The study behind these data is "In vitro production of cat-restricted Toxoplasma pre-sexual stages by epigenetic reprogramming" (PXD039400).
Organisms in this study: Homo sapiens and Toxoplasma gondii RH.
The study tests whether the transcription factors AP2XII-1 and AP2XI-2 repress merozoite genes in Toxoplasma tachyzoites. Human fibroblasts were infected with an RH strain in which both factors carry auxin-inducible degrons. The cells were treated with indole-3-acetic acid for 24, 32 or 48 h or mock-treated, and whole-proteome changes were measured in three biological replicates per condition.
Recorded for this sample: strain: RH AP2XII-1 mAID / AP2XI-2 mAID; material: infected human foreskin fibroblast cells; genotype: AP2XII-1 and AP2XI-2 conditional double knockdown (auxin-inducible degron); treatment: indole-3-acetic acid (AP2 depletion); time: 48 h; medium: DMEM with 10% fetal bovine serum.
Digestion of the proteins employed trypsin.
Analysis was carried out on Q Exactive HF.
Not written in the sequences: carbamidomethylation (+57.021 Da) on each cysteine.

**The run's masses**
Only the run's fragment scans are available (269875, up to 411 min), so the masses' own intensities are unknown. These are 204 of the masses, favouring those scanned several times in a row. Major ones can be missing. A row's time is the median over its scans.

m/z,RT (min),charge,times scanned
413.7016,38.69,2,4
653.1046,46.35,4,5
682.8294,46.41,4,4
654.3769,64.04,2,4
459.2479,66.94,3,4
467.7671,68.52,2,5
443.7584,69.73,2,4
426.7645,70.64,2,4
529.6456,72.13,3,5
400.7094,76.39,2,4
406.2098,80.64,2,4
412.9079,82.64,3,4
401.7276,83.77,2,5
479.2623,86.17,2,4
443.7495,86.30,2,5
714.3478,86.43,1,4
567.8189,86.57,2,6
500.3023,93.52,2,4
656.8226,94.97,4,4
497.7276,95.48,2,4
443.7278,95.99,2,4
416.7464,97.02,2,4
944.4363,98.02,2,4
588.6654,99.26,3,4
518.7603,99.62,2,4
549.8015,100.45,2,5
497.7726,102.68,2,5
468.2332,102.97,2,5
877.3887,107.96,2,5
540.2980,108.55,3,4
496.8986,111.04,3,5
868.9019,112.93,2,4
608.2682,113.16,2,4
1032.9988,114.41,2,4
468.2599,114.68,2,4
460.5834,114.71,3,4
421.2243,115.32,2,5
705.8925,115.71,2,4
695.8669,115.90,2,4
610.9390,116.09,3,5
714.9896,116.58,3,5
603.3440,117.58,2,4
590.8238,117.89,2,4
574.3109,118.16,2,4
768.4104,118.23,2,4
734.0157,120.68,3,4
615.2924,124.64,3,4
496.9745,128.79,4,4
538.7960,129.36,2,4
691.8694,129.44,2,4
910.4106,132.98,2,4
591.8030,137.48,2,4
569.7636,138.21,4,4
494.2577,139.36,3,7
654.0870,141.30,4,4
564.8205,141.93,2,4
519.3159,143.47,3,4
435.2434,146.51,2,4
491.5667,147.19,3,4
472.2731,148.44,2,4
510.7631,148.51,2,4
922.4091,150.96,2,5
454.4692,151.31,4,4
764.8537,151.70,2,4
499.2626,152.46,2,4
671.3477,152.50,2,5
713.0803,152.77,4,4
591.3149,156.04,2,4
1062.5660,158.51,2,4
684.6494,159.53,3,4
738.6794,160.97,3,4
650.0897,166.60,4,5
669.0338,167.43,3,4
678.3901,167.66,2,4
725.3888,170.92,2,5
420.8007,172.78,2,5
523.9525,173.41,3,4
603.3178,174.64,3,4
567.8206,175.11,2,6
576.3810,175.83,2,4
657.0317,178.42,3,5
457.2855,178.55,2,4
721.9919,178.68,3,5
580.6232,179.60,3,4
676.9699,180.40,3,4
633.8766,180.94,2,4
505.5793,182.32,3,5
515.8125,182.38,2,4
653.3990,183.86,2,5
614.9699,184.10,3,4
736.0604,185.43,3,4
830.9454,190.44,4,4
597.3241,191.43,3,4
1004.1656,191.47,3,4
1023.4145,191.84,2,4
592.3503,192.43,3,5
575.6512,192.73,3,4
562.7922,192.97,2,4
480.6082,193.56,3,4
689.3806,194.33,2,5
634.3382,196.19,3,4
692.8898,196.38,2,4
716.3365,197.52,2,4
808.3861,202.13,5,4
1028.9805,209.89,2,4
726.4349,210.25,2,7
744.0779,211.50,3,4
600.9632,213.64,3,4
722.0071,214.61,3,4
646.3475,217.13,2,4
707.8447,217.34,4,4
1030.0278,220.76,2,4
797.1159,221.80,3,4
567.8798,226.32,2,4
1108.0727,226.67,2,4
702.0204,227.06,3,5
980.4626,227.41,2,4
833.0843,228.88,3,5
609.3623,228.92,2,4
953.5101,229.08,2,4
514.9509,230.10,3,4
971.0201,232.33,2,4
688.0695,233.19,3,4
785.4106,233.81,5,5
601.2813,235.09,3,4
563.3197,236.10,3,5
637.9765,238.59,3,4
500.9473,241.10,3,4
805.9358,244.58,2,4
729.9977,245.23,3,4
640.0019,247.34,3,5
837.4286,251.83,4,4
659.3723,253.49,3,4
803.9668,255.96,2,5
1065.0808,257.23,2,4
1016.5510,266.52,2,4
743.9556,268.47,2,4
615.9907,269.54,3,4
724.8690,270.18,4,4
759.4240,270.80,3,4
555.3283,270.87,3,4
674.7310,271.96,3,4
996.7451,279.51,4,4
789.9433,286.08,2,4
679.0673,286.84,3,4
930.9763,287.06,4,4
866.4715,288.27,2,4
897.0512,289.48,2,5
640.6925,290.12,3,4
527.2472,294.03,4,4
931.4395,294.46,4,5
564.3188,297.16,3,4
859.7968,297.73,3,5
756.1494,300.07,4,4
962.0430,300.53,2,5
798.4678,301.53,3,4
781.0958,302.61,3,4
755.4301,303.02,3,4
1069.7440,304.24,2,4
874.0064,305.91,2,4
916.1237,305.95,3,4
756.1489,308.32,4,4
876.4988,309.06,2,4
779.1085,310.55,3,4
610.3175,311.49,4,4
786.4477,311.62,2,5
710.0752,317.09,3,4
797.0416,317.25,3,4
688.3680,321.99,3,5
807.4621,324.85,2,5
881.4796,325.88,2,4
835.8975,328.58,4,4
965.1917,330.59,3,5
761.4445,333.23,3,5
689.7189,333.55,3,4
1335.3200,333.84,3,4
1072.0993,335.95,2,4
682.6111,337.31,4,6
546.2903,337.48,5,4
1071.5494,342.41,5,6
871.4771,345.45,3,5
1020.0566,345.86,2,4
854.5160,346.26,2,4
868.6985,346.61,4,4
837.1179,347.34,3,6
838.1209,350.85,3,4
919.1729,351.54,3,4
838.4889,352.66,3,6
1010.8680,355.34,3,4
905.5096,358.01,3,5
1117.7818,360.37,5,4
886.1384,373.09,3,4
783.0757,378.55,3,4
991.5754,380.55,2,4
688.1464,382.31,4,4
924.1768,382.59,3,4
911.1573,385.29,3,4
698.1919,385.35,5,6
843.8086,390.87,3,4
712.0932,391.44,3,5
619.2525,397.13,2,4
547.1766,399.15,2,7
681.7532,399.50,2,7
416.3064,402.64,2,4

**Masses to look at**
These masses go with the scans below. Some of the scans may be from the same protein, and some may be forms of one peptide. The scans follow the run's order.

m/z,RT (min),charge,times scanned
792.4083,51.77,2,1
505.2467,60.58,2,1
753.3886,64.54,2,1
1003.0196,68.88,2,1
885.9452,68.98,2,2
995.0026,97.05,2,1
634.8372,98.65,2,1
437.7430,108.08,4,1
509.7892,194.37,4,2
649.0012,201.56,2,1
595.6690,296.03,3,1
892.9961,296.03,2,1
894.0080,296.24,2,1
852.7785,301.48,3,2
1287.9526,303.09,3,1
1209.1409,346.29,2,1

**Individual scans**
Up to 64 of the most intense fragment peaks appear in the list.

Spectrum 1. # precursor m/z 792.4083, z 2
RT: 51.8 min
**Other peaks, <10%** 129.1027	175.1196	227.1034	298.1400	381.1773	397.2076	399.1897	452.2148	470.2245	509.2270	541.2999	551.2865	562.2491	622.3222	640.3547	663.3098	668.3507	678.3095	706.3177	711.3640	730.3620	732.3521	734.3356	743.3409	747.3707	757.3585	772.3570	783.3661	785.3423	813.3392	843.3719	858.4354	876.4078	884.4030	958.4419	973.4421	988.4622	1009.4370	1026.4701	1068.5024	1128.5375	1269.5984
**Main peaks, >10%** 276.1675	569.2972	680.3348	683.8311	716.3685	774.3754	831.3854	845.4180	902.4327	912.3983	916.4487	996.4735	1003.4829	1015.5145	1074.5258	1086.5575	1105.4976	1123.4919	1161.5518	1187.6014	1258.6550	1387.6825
Call: VPEATAVAAPSAGADTR
Reliability: 99%
Explained peaks:
916.4487,y10
1015.5145,y11
774.3754,y8
1086.5575,y12
1187.6014,y13
845.4180,y9
1387.6825,y15
1258.6550,y14
569.2972,b6
276.1675,y2
298.1400,internal PEA
551.2865,b6-H2O
757.3585,y8-NH3
470.2245,internal PEATA
541.2999,a6
399.1897,internal PEAT
175.1196,y1
227.1034,internal PE
397.2076,b4

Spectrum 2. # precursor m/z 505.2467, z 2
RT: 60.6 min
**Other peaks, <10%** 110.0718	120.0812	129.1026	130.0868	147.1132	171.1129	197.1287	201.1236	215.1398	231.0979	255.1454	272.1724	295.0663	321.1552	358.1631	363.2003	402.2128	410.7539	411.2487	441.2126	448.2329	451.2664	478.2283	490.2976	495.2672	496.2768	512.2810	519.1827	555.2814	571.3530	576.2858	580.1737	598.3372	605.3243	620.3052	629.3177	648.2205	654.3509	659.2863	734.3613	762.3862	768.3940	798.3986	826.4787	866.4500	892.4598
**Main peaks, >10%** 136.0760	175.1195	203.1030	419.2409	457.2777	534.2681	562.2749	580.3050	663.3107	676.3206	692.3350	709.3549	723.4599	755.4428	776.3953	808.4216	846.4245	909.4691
Call: YGINNWSR
Reliability: 98%
Explained peaks:
676.3206,y5
846.4245,y7
175.1195,y1
562.2749,y4
136.0760,immonium Y
659.2863,y5-NH3
448.2329,y3
Likely interfering peptide: TEIEDFPR, 2+, precursor 503.75. Ions: b2 231.0979, y2 272.1724, y3 419.2409, y4 534.2681, y5 663.3107, y6 776.3953

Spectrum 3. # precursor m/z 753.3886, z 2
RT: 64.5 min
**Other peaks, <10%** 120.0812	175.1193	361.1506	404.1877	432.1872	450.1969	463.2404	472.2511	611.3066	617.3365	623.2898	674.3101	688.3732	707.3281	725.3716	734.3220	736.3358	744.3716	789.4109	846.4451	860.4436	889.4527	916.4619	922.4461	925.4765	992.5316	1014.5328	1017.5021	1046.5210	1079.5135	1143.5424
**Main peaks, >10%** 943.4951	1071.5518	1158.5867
Call: ISFSGAPGTASVAGQR
Reliability: 99%
Explained peaks:
943.4951,y10
1158.5867,y13
1071.5518,y12
1014.5328,y11
846.4451,y9
925.4765,y10-H2O
688.3732,y7
617.3365,y6
472.2511,y10²⁺
175.1193,y1
120.0812,immonium F

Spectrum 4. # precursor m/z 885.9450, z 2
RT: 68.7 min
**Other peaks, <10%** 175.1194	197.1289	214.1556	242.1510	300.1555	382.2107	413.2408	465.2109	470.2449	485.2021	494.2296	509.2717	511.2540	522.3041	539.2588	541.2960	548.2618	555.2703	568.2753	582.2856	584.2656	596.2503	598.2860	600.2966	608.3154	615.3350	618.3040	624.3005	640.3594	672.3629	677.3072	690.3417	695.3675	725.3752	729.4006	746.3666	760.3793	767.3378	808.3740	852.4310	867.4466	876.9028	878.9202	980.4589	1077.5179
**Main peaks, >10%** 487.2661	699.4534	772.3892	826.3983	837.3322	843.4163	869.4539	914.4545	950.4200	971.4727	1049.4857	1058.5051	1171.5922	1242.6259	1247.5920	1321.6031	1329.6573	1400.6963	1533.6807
Call: LGAEASALSGAPGAMPTNR
Reliability: 99%
Explained peaks:
1058.5051,y11
843.4163,y8
1171.5922,y12
971.4727,y10
1329.6573,y14
1242.6259,y13
1400.6963,y15
914.4545,y9
826.3983,y8-NH3
487.2661,y4
600.2966,b7
618.3040,y5
746.3666,y7
582.2856,b7-H2O
175.1194,y1
511.2540,b6-H2O
214.1556,a3
242.1510,b3
695.3675,b8-H2O

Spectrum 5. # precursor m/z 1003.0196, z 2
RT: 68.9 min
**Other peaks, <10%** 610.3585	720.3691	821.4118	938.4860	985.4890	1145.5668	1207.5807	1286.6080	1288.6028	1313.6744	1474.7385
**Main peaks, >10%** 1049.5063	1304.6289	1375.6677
Call: LLASGSVAPGTPMTGATSSAAR isolated at M+2
Reliability: 90%
Explained peaks:
1304.6289,y14
1375.6677,y15
1049.5063,y11
1286.6080,y14-H2O
1207.5807,y13
1474.7385,y16
821.4118,y9
720.3691,y8
610.3585,b7-H2O

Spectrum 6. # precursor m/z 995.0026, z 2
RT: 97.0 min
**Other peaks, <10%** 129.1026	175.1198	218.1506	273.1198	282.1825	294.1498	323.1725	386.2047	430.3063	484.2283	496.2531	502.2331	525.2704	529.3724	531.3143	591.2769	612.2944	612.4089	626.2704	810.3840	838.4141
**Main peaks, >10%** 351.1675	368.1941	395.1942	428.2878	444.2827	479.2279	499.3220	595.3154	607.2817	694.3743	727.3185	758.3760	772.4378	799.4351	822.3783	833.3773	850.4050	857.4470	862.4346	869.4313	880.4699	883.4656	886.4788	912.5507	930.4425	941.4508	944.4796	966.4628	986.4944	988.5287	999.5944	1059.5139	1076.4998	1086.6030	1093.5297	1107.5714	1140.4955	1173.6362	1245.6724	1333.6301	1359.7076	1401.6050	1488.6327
Call: QLMEQDASSSPSAQVIGLK
Reliability: 90%
Explained peaks:
1086.6030,y11
912.5507,y9
986.4944,precursor-NH3²⁺
1173.6362,y12
1359.7076,y14
727.3185,b6-H2O
999.5944,y10
386.2047,internal SAQV
129.1026,y1-H2O
529.3724,y5
484.2283,b4-H2O
502.2331,b4
430.3063,y4

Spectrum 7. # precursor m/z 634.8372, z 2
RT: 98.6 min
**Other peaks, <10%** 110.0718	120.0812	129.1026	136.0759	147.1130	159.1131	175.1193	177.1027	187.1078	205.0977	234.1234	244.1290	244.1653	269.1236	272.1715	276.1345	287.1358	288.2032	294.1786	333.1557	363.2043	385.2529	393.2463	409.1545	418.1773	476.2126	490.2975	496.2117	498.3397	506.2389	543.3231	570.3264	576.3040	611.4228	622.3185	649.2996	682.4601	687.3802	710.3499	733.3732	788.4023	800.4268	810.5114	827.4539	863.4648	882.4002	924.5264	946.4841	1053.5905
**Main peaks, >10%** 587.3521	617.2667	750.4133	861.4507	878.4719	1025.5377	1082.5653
Call: SVGFQYPTTLR
Reliability: 99%
Explained peaks:
1082.5653,y9
750.4133,y6
587.3521,y5
878.4719,y7
861.4507,y7-NH3
1025.5377,y8
159.1131,a2
175.1193,y1
570.3264,y5-NH3
244.1290,b3
120.0812,immonium F
187.1078,b2
333.1557,internal GFQ
177.1027,internal GF-CO
276.1345,internal FQ
490.2975,y4
136.0759,immonium Y
288.2032,y2
205.0977,internal GF
294.1786,y5²⁺

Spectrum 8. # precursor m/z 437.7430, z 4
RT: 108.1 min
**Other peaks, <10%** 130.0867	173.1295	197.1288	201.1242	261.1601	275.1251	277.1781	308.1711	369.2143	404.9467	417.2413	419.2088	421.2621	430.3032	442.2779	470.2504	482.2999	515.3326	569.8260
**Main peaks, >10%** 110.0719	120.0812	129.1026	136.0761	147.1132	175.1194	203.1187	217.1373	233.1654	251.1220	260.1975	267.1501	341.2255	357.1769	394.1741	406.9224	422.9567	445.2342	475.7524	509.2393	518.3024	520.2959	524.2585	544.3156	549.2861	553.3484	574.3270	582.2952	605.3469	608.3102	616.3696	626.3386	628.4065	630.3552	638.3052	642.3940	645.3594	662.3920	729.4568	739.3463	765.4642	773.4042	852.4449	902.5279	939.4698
Call: FFMIAVHHHPTGLLK
Reliability: 99%
Explained peaks:
628.4065,y6
120.0812,immonium F
902.5279,y8
765.4642,y7
605.3469,y11²⁺
520.2959,y9²⁺
267.1501,a2
260.1975,y2
445.2342,internal AVHH
110.0719,immonium H
129.1026,y1-H2O
147.1132,y1
509.2393,internal HHHP
308.1711,internal AVH
430.3032,y4
569.8260,y10²⁺
130.0867,y1-NH3
369.2143,internal PTGL
482.2999,internal PTGLL

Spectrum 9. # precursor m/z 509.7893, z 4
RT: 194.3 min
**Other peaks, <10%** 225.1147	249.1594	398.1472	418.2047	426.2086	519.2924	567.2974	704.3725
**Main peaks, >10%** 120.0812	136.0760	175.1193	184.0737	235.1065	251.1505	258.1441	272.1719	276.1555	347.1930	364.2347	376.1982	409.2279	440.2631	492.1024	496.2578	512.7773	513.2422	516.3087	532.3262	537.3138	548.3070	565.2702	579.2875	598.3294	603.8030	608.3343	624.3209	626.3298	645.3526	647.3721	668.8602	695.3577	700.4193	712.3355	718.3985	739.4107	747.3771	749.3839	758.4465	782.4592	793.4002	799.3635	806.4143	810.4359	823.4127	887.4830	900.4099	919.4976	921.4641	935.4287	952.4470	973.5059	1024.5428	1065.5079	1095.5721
Call: LHLPAPALQAHELEEIVR
Reliability: 99%
Explained peaks:
887.4830,y7
1024.5428,y8
758.4465,y6
1095.5721,y9
532.3262,b5
364.2347,b3
645.3526,y5
251.1505,b2
516.3087,y4
603.8030,y10-NH3²⁺
668.8602,y11²⁺
175.1193,y1
700.4193,b7
512.7773,y8²⁺
704.3725,y12²⁺
Likely interfering peptide: GRPDSLLAYLEQAGASPHR, 4+, precursor 510.27. Ions: y3 409.2279, b4 426.2086, b5 513.2422, y5 567.2974, y6 624.3209, b6 626.3298, y7 695.3577, b7 739.4107, y8 823.4127, b9 973.5059

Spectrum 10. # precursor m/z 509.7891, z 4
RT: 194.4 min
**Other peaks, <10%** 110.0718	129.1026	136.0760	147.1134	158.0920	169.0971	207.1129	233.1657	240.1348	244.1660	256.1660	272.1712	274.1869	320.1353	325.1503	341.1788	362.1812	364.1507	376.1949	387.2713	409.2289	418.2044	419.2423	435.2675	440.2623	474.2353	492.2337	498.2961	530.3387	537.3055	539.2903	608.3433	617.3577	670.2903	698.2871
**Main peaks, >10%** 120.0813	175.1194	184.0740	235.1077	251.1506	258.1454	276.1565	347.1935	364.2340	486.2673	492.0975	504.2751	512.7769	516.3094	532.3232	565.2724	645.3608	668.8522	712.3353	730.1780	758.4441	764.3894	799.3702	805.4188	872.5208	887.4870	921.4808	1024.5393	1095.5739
The same precursor as scan 9 and at about the same time. The peaks in common include scan 9's y4, y5, y6, y7, y8, y8²⁺, y9 and y11²⁺.
Call: LHLPAPALQAHELEEIVR
Reliability: 99%
Explained peaks:
887.4870,y7
758.4441,y6
1024.5393,y8
1095.5739,y9
645.3608,y5
364.2340,b3
532.3232,b5
251.1506,b2
175.1194,y1
516.3094,y4
668.8522,y11²⁺
512.7769,y8²⁺
110.0718,immonium H
240.1348,internal APA
539.2903,y9-H2O²⁺
387.2713,y3
498.2961,y4-H2O
274.1869,y2
158.0920,y1-NH3
419.2423,internal HLPA
169.0971,internal PA

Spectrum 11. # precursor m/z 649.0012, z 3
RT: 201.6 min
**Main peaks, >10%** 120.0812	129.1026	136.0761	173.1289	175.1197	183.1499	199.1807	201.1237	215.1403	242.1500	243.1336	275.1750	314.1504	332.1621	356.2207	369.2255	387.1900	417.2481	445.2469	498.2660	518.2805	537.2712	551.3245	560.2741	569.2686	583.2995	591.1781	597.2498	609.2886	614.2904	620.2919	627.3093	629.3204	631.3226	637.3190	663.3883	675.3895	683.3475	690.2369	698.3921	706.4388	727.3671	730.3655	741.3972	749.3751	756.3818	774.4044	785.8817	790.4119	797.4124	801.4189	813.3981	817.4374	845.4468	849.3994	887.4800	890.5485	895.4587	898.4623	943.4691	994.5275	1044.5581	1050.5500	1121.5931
Call: LQEENLPAYLQQLEEK
Reliability: 90%
Explained peaks:
887.4800,y7
774.4044,y6
727.3671,b6
1050.5500,y8
1121.5931,y9
756.3818,y6-H2O
629.3204,y5-NH3
136.0761,immonium Y
895.4587,b8
332.1621,internal PAY
597.2498,b5-NH3
242.1500,b2
129.1026,y1-H2O
518.2805,y4
445.2469,internal LPAY
387.1900,y3-H2O

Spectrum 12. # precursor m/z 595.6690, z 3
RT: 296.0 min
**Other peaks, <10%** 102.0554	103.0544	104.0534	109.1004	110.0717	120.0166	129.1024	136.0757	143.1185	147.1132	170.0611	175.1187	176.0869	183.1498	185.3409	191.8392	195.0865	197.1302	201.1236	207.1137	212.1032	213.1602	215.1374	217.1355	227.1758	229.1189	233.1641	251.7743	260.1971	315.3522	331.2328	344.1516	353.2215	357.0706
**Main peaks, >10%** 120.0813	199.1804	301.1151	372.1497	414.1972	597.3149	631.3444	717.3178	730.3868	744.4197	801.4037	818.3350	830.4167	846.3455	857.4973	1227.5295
Call: LINEEVMVLLANDALK
Reliability: 90%
Explained peaks:
631.3444,y6
857.4973,y8
744.4197,y7
372.1497,internal ANDA
199.1804,a2
301.1151,internal AND
414.1972,internal LAND
227.1758,b2
331.2328,y3
260.1971,y2
129.1024,y1-H2O
147.1132,y1
104.0534,immonium M
102.0554,immonium E

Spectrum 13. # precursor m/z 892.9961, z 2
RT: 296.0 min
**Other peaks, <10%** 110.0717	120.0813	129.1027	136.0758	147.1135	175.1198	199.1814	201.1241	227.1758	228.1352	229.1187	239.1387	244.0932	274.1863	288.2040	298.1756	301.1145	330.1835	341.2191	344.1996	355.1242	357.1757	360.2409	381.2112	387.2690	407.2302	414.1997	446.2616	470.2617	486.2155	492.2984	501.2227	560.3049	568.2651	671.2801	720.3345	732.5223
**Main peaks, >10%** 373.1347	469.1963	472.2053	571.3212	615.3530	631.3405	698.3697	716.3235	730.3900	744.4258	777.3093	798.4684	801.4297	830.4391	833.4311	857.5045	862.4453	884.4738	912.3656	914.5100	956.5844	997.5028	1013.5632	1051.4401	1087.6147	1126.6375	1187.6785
Same neutral mass as scan 12, at another charge and at about the same time. The peaks in common include scan 12's b2, y1, y6, y7 and y8.
Call: LINEEVMVLLANDALK
Reliability: 99%
Explained peaks:
1087.6147,y10
857.5045,y8
956.5844,y9
744.4258,y7
631.3405,y6
884.4738,precursor-NH3²⁺
373.1347,internal NEE
698.3697,b6
472.2053,internal NEEV
560.3049,y5
199.1814,a2
446.2616,y4
470.2617,b4
355.1242,internal NEE-H2O
129.1027,y1-H2O
414.1997,internal LAND
227.1758,b2
357.1757,internal INE
341.2191,b3
301.1145,internal AND
344.1996,internal MVL
330.1835,internal VMV
147.1135,y1

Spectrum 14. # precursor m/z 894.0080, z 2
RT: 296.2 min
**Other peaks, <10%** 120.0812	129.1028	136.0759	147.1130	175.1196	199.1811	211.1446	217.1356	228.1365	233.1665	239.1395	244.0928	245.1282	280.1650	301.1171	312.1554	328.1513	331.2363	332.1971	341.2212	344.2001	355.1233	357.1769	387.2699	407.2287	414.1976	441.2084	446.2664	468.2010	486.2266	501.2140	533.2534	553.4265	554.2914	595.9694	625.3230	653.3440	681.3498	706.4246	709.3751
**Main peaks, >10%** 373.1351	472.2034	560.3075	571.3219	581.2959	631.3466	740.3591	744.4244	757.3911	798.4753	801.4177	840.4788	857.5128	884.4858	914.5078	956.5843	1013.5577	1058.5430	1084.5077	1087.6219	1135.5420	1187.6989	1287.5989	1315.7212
Call: LINEEVMVLLANDALK isolated at M+2
Reliability: 90%
Explained peaks:
1087.6219,y10
857.5128,y8
744.4244,y7
631.3466,y6
884.4858,precursor-NH3²⁺
1315.7212,y12
956.5843,y9
840.4788,y8-NH3
560.3075,y5
373.1351,internal NEE
581.2959,b5-H2O
472.2034,internal NEEV
244.0928,internal NE
681.3498,b6-NH3
199.1811,a2
357.1769,internal INE
129.1028,y1-H2O
414.1976,internal LAND
341.2212,b3
446.2664,y4
344.2001,internal MVL
301.1171,internal AND
147.1130,y1
228.1365,internal IN
331.2363,y3

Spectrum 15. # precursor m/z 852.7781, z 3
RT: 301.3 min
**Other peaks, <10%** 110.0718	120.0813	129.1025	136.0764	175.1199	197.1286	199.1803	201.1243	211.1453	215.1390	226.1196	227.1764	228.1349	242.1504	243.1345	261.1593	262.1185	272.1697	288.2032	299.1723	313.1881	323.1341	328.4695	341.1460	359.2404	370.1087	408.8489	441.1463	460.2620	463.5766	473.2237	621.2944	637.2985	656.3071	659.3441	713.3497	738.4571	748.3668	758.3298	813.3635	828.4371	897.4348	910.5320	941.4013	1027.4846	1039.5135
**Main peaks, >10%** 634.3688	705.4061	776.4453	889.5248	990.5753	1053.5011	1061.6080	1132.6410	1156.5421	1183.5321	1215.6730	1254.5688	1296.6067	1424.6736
Call: LEETYRDFELQAATLAAFQALR
Reliability: 99%
Explained peaks:
1183.5321,b9
776.4453,y7
990.5753,y9
1296.6067,b10
705.4061,y6
1061.6080,y10
889.5248,y8
1132.6410,y11
634.3688,y5
1424.6736,b11
748.3668,b12²⁺
120.0813,immonium F
175.1199,y1
242.1504,internal LQ
243.1345,b2
215.1390,a2
473.2237,b4
359.2404,y3
313.1881,internal LQA
136.0764,immonium Y
288.2032,y2

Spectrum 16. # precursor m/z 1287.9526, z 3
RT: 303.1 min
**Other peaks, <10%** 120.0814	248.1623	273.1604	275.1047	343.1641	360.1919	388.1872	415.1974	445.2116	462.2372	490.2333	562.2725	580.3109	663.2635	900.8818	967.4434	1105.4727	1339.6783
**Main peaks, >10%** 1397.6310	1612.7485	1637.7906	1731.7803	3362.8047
Call: DGLGFFPSTFDDEQQIQTLILQREDEEEGGAFTK isolated at M+1
Reliability: 55%
Alternative assignments: another sequence or form, 45%
Explained peaks:
967.4434,y9
580.3109,y6
462.2372,a5
663.2635,internal PSTFDD
490.2333,b5
343.1641,b4
120.0814,immonium F
248.1623,y2

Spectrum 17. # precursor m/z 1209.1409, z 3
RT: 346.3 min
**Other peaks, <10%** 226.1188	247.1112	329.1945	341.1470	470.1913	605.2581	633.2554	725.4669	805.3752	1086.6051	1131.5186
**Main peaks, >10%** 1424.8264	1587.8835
Call: not identified

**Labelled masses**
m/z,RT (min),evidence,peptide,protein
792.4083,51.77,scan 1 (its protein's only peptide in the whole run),VPEATAVAAPSAGADTR,Transmembrane protein (V4YN15) (rests on one peptide)
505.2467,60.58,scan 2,YGINNWSR,Myb family DNA-binding domain-containing protein (V4ZFW2)
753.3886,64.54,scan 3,ISFSGAPGTASVAGQR,Myb family DNA-binding domain-containing protein (V4ZFW2)
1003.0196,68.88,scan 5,LLASGSVAPGTPMTGATSSAAR isolated at M+2,Myb family DNA-binding domain-containing protein (V4ZFW2)
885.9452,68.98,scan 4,LGAEASALSGAPGAMPTNR,Myb family DNA-binding domain-containing protein (V4ZFW2)
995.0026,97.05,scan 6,QLMEQDASSSPSAQVIGLK,OSBPL3
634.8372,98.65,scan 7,SVGFQYPTTLR,Cytochrome C family oxidase subunit III subfamily protein (V4YI37)
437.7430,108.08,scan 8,FFMIAVHHHPTGLLK,Cytochrome C family oxidase subunit III subfamily protein (V4YI37)
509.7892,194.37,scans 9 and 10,LHLPAPALQAHELEEIVR,Myb family DNA-binding domain-containing protein (V4ZFW2)
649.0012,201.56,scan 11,LQEENLPAYLQQLEEK,Myb family DNA-binding domain-containing protein (V4ZFW2)
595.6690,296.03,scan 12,LINEEVMVLLANDALK,Myb family DNA-binding domain-containing protein (V4ZFW2)
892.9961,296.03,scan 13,LINEEVMVLLANDALK,Myb family DNA-binding domain-containing protein (V4ZFW2)
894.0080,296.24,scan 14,LINEEVMVLLANDALK isolated at M+2,Myb family DNA-binding domain-containing protein (V4ZFW2)
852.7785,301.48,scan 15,LEETYRDFELQAATLAAFQALR,Myb family DNA-binding domain-containing protein (V4ZFW2)
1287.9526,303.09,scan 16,DGLGFFPSTFDDEQQIQTLILQREDEEEGGAFTK isolated at M+1 (uncertain),"Myb family DNA-binding domain-containing protein (V4ZFW2), if the peptide is right"
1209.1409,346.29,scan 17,unknown,-

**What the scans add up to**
- Scans 2, 3, 4, 5, 9, 10, 11, 12, 13, 14 and 15: 8 peptides of Myb family DNA-binding domain-containing protein (BN1205_036560, V4ZFW2, Toxoplasma gondii). These scans cover residues 26-33, 294-309, 321-379, 421-436, 642-657 and 789-810 of its 888 residues. Scan 16 may belong here too.
- Scans 7 and 8: 2 peptides of Cytochrome C family oxidase subunit III subfamily protein (TGVEG_442760, V4YI37, Toxoplasma gondii). These scans cover residues 8-22 and 26-36 of its 150 residues.